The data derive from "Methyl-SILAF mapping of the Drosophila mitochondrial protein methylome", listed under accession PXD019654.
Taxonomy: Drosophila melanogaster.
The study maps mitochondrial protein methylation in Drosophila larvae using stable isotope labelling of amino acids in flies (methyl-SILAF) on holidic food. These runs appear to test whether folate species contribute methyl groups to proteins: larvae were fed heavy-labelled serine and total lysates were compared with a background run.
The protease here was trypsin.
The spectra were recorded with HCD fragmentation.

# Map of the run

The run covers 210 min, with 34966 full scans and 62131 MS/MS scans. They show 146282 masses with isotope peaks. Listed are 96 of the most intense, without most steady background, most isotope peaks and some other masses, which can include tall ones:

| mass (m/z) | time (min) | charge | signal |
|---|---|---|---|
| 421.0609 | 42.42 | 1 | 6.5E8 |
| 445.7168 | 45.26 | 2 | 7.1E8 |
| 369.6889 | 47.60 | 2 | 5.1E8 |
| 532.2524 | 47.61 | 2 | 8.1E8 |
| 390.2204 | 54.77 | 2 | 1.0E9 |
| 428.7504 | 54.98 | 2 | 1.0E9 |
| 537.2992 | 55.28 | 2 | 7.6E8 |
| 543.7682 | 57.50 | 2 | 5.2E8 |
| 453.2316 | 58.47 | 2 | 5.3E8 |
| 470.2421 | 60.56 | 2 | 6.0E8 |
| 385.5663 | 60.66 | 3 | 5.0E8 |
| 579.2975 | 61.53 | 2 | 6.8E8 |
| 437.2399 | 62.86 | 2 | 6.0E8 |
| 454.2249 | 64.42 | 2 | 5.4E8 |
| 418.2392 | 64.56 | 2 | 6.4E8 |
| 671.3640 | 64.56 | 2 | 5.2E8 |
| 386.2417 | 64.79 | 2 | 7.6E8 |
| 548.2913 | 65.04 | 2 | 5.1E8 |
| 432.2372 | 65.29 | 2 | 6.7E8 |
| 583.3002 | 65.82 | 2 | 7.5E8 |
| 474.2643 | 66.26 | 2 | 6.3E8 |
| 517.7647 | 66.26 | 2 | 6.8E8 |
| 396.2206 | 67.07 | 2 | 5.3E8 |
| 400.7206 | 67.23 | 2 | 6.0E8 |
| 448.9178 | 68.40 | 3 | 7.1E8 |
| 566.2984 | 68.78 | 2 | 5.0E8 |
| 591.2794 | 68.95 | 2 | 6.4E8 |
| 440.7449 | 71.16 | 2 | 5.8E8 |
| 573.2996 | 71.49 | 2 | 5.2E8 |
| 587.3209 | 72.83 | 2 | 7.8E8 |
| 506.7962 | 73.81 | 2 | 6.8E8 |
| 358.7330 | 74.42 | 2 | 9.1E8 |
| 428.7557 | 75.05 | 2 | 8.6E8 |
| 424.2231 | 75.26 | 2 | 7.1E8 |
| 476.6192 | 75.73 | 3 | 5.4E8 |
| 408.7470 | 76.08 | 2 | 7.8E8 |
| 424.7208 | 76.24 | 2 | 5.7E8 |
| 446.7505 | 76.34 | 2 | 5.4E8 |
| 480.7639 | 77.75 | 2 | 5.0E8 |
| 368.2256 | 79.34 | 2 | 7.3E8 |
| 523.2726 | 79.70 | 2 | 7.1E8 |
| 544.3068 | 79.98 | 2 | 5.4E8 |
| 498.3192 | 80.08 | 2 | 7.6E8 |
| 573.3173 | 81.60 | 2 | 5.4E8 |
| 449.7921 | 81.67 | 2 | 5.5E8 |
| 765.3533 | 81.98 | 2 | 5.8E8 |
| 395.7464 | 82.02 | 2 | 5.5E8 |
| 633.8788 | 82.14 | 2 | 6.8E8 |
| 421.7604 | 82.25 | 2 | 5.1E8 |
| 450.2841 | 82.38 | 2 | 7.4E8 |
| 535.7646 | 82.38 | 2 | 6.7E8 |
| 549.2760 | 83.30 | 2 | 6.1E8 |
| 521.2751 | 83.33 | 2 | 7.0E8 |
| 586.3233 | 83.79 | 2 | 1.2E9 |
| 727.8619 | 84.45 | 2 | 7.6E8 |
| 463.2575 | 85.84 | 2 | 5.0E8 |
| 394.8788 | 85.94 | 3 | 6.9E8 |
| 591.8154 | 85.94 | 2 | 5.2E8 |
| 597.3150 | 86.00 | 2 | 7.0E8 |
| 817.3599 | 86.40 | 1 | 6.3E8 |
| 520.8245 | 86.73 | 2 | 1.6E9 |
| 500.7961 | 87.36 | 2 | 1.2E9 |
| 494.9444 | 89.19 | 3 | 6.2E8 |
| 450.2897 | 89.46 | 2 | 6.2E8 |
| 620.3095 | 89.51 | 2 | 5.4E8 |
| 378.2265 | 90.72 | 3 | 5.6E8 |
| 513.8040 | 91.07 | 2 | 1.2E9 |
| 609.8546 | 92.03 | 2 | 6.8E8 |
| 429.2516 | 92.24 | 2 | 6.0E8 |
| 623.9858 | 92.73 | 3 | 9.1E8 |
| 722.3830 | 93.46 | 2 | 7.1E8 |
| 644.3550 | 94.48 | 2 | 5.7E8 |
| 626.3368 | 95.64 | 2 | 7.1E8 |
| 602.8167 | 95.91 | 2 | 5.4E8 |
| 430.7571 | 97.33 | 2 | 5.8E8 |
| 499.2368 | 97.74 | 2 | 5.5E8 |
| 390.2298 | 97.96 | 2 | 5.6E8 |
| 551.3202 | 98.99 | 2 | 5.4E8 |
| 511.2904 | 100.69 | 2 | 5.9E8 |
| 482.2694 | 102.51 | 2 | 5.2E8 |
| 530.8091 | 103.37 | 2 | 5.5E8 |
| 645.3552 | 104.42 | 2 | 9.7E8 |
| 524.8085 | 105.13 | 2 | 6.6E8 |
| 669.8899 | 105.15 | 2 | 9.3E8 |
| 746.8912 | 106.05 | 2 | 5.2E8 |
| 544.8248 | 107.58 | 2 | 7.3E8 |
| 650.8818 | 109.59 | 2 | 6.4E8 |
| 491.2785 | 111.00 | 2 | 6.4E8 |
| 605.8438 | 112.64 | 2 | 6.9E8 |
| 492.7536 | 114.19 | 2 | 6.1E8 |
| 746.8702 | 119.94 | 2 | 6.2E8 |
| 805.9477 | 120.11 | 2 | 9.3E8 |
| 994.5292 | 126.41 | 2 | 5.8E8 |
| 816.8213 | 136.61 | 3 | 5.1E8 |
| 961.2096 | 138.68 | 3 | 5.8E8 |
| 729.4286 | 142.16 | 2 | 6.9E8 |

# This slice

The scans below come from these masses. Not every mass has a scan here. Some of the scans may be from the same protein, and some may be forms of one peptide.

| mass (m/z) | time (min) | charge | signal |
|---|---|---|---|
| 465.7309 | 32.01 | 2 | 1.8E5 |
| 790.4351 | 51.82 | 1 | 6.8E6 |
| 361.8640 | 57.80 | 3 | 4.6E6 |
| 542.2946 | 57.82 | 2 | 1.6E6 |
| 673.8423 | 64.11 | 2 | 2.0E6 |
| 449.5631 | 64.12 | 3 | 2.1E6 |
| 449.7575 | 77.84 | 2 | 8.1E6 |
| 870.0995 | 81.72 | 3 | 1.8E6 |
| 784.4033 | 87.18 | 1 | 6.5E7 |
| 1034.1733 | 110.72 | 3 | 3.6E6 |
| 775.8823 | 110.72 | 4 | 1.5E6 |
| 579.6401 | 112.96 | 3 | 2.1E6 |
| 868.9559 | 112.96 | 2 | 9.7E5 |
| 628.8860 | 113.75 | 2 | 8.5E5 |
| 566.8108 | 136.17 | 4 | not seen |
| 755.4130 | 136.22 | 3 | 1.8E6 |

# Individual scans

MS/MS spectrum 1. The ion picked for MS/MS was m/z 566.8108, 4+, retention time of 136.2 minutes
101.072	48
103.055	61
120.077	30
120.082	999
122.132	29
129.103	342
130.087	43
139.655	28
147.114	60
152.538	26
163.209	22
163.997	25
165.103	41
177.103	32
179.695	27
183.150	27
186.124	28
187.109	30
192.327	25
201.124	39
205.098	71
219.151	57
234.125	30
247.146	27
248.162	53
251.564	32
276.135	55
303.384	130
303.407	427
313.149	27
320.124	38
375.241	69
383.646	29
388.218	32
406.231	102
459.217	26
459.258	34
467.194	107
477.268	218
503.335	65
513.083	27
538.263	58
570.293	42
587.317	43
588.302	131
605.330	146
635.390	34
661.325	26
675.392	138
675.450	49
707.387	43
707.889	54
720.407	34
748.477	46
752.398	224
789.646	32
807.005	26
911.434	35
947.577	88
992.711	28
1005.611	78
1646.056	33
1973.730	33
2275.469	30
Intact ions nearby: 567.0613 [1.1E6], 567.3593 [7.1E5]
Proposed sequence: KFVKPFTVFGFDVFQAGTTK - 0.99
From: RH47216p (CG10220, A1Z9W2)
Labelled peaks: 101.072 = Imm-Q, 120.082 = Imm-F, 129.103 = y(1)-18, 130.087 = y(1)-17, 147.114 = y(1), 177.103 = internal FG-28, 201.124 = internal TV, 205.098 = internal FG, 219.151 = internal FV-28, 247.146 = internal FV, 248.162 = y(2), 276.135 = internal FQ, 320.124 = internal GFD, 375.241 = b(3), 388.218 = y(4)-18, 406.231 = y(4), 459.258 = y(5)-18, 467.194 = internal FGFD, 477.268 = y(5), 503.335 = b(4), 587.317 = y(6)-18, 588.302 = y(6)-17, 605.330 = y(6), 707.387 = b(12)^2, 707.889 = b(12)^2+i, 752.398 = y(7), 947.577 = b(8)

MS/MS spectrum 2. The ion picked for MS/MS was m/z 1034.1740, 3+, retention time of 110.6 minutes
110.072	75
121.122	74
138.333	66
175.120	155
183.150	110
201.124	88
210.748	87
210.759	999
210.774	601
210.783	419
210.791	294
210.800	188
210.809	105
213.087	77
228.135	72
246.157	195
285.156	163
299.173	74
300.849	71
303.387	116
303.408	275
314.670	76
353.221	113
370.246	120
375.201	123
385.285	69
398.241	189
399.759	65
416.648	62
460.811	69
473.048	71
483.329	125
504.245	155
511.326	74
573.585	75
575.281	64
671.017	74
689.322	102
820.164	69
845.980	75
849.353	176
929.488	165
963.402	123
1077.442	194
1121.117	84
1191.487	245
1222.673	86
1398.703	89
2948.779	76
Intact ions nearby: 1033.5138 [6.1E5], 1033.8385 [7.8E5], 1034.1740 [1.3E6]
Proposed sequence: GAVGLLGEPIKDSGIDLSNANNNC[Carbamidomethyl]NAEEAR isolated at M+2 - 0.90
From: IP07052p (CG15653, Q4V5K3)
Labelled peaks: 175.120 = y(1), 228.135 = b(3), 246.157 = y(2), 285.156 = b(4), 370.246 = a(5), 375.201 = y(3), 398.241 = b(5), 483.329 = a(6), 504.245 = y(4), 511.326 = b(6), 575.281 = y(5), 689.322 = y(6), 849.353 = y(7), 963.402 = y(8), 1077.442 = y(9), 1191.487 = y(10)

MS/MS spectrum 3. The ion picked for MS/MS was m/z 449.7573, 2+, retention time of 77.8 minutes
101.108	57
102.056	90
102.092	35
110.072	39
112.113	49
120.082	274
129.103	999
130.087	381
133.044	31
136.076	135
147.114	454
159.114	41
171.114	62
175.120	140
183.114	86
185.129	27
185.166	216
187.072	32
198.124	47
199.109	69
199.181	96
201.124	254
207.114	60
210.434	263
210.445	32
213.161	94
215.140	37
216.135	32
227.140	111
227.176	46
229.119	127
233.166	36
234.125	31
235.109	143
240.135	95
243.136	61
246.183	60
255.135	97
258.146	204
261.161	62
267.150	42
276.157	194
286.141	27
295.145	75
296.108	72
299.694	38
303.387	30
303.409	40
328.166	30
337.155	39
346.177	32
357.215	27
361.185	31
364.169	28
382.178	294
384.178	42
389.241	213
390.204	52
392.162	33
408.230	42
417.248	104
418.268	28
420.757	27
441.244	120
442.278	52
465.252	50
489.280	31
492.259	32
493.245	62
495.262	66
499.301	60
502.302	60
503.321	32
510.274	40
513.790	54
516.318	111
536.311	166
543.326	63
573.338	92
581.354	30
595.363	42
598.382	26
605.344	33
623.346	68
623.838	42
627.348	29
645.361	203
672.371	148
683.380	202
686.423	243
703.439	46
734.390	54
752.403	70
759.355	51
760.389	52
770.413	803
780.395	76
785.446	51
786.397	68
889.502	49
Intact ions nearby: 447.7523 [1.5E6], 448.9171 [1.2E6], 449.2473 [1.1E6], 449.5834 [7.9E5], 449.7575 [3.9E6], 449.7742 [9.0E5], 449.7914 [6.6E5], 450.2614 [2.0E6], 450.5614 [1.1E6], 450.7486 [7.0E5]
Proposed sequence: KSFFLEK - 0.99
From: RH47216p (CG10220, A1Z9W2)
Labelled peaks: 101.108 = a(1), 102.056 = Imm-E, 120.082 = Imm-F, 129.103 = y(1)-18, 130.087 = y(1)-17, 147.114 = y(1), 198.124 = b(2)-18, 199.109 = b(2)-17, 216.135 = b(2), 258.146 = y(2)-18, 276.157 = y(2), 346.177 = b(3)-17, 364.169 = internal SFF-18, 382.178 = internal SFF, 389.241 = y(3), 390.204 = internal FLE, 408.230 = internal FFL, 441.244 = precursor-17^2, 492.259 = b(4)-18, 493.245 = b(4)-17, 495.262 = internal SFFL, 510.274 = b(4), 536.311 = y(4), 605.344 = b(5)-18, 683.380 = y(5), 734.390 = b(6)-18, 752.403 = b(6), 770.413 = y(6)

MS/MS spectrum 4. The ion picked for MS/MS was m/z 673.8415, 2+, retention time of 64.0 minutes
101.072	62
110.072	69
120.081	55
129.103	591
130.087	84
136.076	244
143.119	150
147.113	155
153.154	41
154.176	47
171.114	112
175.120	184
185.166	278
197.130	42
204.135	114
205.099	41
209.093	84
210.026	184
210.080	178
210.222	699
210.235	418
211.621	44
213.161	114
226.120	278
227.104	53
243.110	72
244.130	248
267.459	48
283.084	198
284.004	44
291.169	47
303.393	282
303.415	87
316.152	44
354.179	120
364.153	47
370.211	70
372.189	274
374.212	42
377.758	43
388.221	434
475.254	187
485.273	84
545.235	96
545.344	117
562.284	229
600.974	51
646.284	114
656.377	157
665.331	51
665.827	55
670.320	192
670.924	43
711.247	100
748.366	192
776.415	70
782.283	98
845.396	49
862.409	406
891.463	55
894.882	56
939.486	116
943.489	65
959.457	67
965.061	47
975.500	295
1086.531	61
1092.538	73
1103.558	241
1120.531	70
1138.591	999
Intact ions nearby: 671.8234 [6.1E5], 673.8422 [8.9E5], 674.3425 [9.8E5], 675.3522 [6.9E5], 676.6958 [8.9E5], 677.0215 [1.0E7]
Proposed sequence: DKQINWSSPSGK - 0.99
From: RH47216p (CG10220, A1Z9W2)
Labelled peaks: 101.072 = Imm-Q, 129.103 = y(1)-18, 130.087 = y(1)-17, 147.113 = y(1), 204.135 = y(2), 226.120 = b(2)-18, 227.104 = b(2)-17, 244.130 = b(2), 291.169 = y(3), 354.179 = b(3)-18, 370.211 = y(4)-18, 372.189 = b(3), 388.221 = y(4), 475.254 = y(5), 485.273 = b(4), 562.284 = y(6), 665.331 = precursor-17^2, 665.827 = precursor-17^2+i, 748.366 = y(7), 862.409 = y(8), 959.457 = b(8), 975.500 = y(9), 1086.531 = y(10)-17, 1103.558 = y(10)

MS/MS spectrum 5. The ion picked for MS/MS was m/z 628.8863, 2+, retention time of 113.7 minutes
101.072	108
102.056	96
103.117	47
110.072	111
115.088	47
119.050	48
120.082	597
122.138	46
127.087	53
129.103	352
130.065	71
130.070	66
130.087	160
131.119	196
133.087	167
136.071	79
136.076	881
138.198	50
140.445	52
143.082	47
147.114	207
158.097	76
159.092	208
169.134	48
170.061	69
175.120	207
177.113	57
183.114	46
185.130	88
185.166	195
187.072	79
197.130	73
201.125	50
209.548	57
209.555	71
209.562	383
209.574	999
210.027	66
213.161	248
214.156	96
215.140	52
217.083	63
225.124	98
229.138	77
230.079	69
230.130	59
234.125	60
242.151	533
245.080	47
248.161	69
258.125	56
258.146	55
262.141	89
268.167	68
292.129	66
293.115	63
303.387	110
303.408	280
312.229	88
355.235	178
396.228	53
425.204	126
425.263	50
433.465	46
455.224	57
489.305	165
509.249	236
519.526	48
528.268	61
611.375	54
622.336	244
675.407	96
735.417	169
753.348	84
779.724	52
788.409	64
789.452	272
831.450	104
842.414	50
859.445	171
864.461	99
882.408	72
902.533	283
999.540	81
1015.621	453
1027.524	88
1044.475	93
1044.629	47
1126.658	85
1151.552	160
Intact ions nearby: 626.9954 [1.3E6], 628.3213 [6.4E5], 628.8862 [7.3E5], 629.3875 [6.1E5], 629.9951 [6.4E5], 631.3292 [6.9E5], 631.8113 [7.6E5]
Proposed sequence: IQLLNSVLQTK - 0.99
From: RE21703p (Dmel\CG40198, Q8SWU8)
Labelled peaks: 101.072 = Imm-Q, 129.103 = y(1)-18, 130.087 = y(1)-17, 147.114 = y(1), 214.156 = a(2), 225.124 = b(2)-17, 242.151 = b(2), 248.161 = y(2), 355.235 = b(3), 489.305 = y(4), 675.407 = y(6), 789.452 = y(7), 902.533 = y(8), 1015.621 = y(9), 1126.658 = y(10)-17
Likely also present: VLVLADEVYQDNVYDK, charge 3, m/z 628.32; its peaks: 213.161 = b(2), 262.141 = y(2), 312.229 = b(3), 425.204 = y(3), 611.375 = b(6), 753.348 = y(6), 1044.475 = y(8)

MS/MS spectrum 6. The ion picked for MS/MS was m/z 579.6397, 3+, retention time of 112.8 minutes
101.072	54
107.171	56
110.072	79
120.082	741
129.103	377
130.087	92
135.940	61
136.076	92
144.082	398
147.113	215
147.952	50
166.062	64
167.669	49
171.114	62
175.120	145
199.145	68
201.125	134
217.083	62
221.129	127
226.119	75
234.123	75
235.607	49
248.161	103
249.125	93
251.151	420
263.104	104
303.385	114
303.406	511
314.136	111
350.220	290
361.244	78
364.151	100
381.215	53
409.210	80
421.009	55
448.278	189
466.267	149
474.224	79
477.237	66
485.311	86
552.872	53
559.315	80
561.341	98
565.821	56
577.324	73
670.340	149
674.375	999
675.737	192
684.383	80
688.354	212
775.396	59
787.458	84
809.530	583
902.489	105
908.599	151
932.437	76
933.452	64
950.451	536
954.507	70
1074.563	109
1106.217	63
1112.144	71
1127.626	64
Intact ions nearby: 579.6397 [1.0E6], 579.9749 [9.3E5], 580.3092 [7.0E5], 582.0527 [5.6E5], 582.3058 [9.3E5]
Proposed sequence: KSEELTFDLPESITK - 0.99
From: IP07052p (CG15653, Q4V5K3)
Labelled peaks: 120.082 = Imm-F, 129.103 = y(1)-18, 130.087 = y(1)-17, 147.113 = y(1), 248.161 = y(2), 314.136 = internal PES, 361.244 = y(3), 364.151 = internal TFD, 409.210 = b(7)-18^2, 448.278 = y(4), 474.224 = b(4), 477.237 = internal LTFD, 559.315 = y(5)-18, 577.324 = y(5), 670.340 = b(6)-18, 674.375 = y(6), 688.354 = b(6), 787.458 = y(7), 902.489 = y(8), 932.437 = b(8)-18, 950.451 = b(8)

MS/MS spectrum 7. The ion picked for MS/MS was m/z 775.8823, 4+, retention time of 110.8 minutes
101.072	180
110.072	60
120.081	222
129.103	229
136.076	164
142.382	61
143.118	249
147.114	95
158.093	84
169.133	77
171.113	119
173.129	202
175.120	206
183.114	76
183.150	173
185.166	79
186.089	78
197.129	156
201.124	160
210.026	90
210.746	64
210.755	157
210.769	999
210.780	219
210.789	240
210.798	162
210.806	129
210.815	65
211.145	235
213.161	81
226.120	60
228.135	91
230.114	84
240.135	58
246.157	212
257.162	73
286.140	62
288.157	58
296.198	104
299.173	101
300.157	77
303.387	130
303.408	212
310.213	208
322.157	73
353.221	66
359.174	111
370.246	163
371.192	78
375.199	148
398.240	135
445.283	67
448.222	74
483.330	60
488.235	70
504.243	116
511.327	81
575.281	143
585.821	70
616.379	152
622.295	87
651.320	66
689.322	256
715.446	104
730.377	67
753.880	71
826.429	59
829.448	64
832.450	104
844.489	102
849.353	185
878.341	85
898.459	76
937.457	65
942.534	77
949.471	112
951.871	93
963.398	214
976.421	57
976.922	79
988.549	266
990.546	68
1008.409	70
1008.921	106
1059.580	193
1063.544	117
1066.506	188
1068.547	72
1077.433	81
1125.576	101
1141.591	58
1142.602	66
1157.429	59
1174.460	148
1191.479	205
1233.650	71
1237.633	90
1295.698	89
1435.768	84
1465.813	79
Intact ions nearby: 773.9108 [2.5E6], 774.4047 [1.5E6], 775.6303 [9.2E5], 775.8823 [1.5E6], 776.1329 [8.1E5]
Proposed sequence: GAVGLLGEPIKDSGIDLSNANNNC[Carbamidomethyl]NAEEAR isolated at M+2 - 0.90
From: IP07052p (CG15653, Q4V5K3)
Labelled peaks: 101.072 = a(2), 158.093 = y(1)-17, 175.120 = y(1), 228.135 = b(3), 246.157 = y(2), 286.140 = internal GID, 300.157 = internal LGE, 370.246 = a(5), 375.199 = y(3), 398.240 = b(5), 483.330 = a(6), 504.243 = y(4), 511.327 = b(6), 575.281 = y(5), 689.322 = y(6), 849.353 = y(7), 963.398 = y(8), 1068.547 = b(22)^2, 1077.433 = y(9), 1125.576 = b(23)^2, 1174.460 = y(10)-17, 1191.479 = y(10)

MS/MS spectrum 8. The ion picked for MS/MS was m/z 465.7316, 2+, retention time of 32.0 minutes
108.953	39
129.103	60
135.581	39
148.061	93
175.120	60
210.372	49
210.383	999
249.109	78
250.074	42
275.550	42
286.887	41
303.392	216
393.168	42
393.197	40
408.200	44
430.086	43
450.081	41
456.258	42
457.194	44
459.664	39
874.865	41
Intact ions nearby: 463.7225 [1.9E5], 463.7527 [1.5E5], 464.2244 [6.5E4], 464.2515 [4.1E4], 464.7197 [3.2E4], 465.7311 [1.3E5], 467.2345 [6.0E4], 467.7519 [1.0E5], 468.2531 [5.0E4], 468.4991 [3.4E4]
Proposed sequence: KAQQPETE - 0.85 or something unlisted - 0.15
From: RH47216p (CG10220, A1Z9W2)
Labelled peaks: 148.061 = y(1), 249.109 = y(2), 456.258 = b(4), 457.194 = y(4)-18

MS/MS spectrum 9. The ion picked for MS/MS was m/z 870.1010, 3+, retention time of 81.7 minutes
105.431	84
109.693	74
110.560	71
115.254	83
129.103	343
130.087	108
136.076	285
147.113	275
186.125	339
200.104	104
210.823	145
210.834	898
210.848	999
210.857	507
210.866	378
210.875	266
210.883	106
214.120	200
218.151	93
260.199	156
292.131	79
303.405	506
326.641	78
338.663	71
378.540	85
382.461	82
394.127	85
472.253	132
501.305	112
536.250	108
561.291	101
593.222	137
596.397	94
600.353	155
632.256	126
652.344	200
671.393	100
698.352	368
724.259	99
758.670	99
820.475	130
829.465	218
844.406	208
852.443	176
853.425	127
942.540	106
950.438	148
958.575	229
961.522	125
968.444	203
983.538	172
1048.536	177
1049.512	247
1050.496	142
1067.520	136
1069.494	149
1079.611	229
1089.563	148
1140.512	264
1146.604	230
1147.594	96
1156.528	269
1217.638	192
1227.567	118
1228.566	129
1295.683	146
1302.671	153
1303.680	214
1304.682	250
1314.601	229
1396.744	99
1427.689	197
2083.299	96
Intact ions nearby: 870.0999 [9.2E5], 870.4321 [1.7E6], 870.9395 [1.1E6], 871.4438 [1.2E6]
Proposed sequence: QPAQQVDSNVILSASDQQPETHSK isolated at M+1 - 0.90
From: IP07052p (CG15653, Q4V5K3)
Labelled peaks: 129.103 = y(1)-18, 130.087 = y(1)-17, 147.113 = y(1), 472.253 = y(4), 536.250 = b(5)-17, 652.344 = b(6), 698.352 = y(6), 950.438 = b(9)-18, 968.444 = b(9), 1049.512 = b(10)-18, 1050.496 = b(10)-17, 1067.520 = b(10), 1069.494 = y(9), 1156.528 = y(10), 1227.567 = y(11), 1228.566 = y(11)+i, 1314.601 = y(12), 1427.689 = y(13)

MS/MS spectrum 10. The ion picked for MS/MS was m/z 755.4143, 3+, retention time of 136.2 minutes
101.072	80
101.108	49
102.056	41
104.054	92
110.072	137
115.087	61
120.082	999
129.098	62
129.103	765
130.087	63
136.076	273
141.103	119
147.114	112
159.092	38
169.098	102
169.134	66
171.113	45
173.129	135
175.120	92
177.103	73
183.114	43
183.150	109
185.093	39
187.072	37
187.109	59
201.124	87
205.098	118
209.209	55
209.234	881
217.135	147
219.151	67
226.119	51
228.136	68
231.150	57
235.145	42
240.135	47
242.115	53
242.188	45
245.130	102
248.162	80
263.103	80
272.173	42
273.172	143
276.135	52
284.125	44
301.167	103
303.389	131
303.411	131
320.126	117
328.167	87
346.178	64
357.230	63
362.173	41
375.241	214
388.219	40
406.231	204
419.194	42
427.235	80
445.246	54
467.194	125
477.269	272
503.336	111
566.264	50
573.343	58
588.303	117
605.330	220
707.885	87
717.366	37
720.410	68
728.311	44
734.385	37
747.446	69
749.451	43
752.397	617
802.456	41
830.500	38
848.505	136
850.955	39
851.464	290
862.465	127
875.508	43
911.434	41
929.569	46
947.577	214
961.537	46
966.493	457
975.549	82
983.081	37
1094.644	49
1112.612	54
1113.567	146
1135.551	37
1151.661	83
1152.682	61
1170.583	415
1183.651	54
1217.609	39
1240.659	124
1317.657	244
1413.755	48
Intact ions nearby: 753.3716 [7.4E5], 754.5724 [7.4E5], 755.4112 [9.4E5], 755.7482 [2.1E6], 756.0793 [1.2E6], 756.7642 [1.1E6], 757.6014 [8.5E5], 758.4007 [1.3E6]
The same neutral mass as scan 1, at another charge and at about the same time. Recurring here: scan 1's b(4), b(8), y(1), y(2), y(4), y(5), y(6) and y(7).
Proposed sequence: KFVKPFTVFGFDVFQAGTTK - 0.99
From: RH47216p (CG10220, A1Z9W2)
Labelled peaks: 101.072 = Imm-Q, 101.108 = a(1), 120.082 = Imm-F, 129.103 = y(1)-18, 130.087 = y(1)-17, 147.114 = y(1), 173.129 = internal TV-28, 177.103 = internal FG-28, 183.114 = internal TV-18, 201.124 = internal TV, 205.098 = internal FG, 217.135 = internal PF-28, 245.130 = internal PF, 248.162 = y(2), 263.103 = internal FD, 276.135 = internal FQ, 320.126 = internal GFD, 328.167 = internal PFT-18, 346.178 = internal PFT, 357.230 = b(3)-18, 362.173 = internal FDV, 375.241 = b(3), 388.219 = y(4)-18, 406.231 = y(4), 419.194 = internal GFDV, 445.246 = internal PFTV, 467.194 = internal FGFD, 477.269 = y(5), 503.336 = b(4), 588.303 = y(6)-17, 605.330 = y(6), 734.385 = y(7)-18, 752.397 = y(7), 830.500 = b(7)-18, 848.505 = b(7), 851.464 = y(8), 929.569 = b(8)-18, 947.577 = b(8), 966.493 = y(9), 1094.644 = b(9), 1113.567 = y(10), 1151.661 = b(10), 1170.583 = y(11), 1317.657 = y(12), 1413.755 = b(12)

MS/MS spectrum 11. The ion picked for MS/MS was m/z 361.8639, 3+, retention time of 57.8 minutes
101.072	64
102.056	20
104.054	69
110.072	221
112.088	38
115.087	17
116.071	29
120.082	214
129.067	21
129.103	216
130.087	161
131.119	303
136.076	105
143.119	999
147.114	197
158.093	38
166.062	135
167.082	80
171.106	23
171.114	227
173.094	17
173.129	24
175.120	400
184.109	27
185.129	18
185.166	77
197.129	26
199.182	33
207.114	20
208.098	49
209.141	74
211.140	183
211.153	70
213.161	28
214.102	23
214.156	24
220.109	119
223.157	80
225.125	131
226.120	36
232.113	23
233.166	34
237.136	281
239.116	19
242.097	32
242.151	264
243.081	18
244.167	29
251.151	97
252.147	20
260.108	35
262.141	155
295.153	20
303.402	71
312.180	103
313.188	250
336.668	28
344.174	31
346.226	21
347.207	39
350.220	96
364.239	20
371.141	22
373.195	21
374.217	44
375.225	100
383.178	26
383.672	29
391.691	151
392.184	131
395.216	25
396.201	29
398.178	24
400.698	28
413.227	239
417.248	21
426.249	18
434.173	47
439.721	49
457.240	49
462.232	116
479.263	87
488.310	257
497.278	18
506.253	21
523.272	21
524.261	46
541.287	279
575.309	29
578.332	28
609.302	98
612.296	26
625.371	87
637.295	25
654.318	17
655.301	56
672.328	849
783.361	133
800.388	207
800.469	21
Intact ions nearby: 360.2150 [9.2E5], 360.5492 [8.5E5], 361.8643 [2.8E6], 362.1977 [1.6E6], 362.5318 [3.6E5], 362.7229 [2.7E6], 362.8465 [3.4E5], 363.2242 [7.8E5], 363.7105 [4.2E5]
Proposed sequence: AVLQMQTHR - 0.99
From: RH47216p (CG10220, A1Z9W2)
Labelled peaks: 101.072 = Imm-Q, 104.054 = Imm-M, 110.072 = Imm-H, 112.088 = Imm-R-17, 143.119 = a(2), 158.093 = y(1)-17, 171.114 = b(2), 175.120 = y(1), 185.166 = internal VL-28, 213.161 = internal VL, 214.156 = internal LQ-28, 232.113 = internal QM-28, 239.116 = internal TH, 242.151 = internal LQ, 260.108 = internal QM, 262.141 = y(4)-18^2, 295.153 = y(2)-17, 312.180 = y(2), 336.668 = y(5)^2, 373.195 = internal LQM, 391.691 = y(6)-18^2, 392.184 = y(6)-17^2, 395.216 = y(3)-18, 396.201 = y(3)-17, 400.698 = y(6)^2, 413.227 = y(3), 457.240 = y(7)^2, 523.272 = y(4)-18, 524.261 = y(4)-17, 541.287 = y(4), 654.318 = y(5)-18, 655.301 = y(5)-17, 672.328 = y(5), 783.361 = y(6)-17, 800.388 = y(6)

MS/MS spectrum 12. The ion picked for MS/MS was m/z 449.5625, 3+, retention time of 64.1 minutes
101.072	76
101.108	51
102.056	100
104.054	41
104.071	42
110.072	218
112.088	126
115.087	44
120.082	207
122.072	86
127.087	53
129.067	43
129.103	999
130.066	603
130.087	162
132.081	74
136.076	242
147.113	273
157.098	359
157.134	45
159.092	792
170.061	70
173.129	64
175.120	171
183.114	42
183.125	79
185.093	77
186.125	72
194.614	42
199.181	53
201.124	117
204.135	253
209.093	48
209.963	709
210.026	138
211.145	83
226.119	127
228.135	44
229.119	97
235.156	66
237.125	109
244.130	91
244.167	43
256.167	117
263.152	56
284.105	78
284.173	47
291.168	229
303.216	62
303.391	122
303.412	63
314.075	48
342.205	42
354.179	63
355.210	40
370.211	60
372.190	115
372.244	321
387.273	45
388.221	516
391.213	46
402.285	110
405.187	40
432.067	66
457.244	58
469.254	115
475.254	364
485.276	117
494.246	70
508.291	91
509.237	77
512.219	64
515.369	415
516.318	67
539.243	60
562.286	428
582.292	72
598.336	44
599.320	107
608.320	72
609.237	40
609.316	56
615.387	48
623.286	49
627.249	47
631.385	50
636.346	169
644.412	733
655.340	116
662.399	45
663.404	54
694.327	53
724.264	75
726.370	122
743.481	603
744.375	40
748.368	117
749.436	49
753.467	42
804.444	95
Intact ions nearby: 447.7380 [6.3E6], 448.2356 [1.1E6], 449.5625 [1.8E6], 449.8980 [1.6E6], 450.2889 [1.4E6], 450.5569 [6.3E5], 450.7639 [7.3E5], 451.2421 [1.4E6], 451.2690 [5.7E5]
The same neutral mass as scan 4, at another charge and at about the same time. The peaks in common include scan 4's b(4), y(1), y(2), y(3), y(4), y(5), y(6) and y(7).
Proposed sequence: DKQINWSSPSGK - 0.99
From: RH47216p (CG10220, A1Z9W2)
Labelled peaks: 101.072 = Imm-Q, 101.108 = Imm-K, 129.103 = y(1)-18, 130.087 = y(1)-17, 147.113 = y(1), 159.092 = Imm-W, 186.125 = y(2)-18, 194.614 = y(4)^2, 204.135 = y(2), 226.119 = b(2)-18, 244.130 = b(2), 291.168 = y(3), 354.179 = b(3)-18, 370.211 = y(4)-18, 372.190 = b(3), 388.221 = y(4), 457.244 = y(5)-18, 475.254 = y(5), 485.276 = b(4), 562.286 = y(6), 582.292 = b(5)-17, 599.320 = b(5), 748.368 = y(7)

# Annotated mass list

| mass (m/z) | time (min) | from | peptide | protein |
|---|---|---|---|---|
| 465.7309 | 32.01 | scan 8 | KAQQPETE | RH47216p (A1Z9W2) |
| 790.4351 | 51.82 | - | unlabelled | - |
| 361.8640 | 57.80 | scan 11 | AVLQMQTHR | RH47216p (A1Z9W2) |
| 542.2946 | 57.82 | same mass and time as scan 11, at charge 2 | AVLQMQTHR | RH47216p (A1Z9W2) |
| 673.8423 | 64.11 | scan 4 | DKQINWSSPSGK | RH47216p (A1Z9W2) |
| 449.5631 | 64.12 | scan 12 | DKQINWSSPSGK | RH47216p (A1Z9W2) |
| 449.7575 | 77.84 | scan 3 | KSFFLEK | RH47216p (A1Z9W2) |
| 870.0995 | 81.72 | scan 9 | QPAQQVDSNVILSASDQQPETHSK isolated at M+1 | IP07052p (Q4V5K3) |
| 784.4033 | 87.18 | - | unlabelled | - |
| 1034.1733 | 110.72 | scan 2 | GAVGLLGEPIKDSGIDLSNANNNC[Carbamidomethyl]NAEEAR isolated at M+2 | IP07052p (Q4V5K3) |
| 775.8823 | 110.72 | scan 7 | GAVGLLGEPIKDSGIDLSNANNNC[Carbamidomethyl]NAEEAR isolated at M+2 | IP07052p (Q4V5K3) |
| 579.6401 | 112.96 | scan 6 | KSEELTFDLPESITK | IP07052p (Q4V5K3) |
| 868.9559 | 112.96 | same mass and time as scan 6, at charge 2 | KSEELTFDLPESITK | IP07052p (Q4V5K3) |
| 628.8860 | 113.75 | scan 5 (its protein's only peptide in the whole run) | IQLLNSVLQTK | RE21703p (Q8SWU8) (rests on one peptide) |
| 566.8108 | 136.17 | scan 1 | KFVKPFTVFGFDVFQAGTTK | RH47216p (A1Z9W2) |
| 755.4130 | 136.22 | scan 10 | KFVKPFTVFGFDVFQAGTTK | RH47216p (A1Z9W2) |

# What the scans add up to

- Scans 1, 3, 4, 8, 10, 11 and 12: 5 peptides of RH47216p (CG10220, A1Z9W2). These scans cover residues 88-107, 137-148, 168-176, 301-307 and 313-320 of its 320 residues.
- Scans 2, 6, 7 and 9: 3 peptides of IP07052p (CG15653, Q4V5K3). These scans cover residues 56-85 and 132-170 of its 170 residues.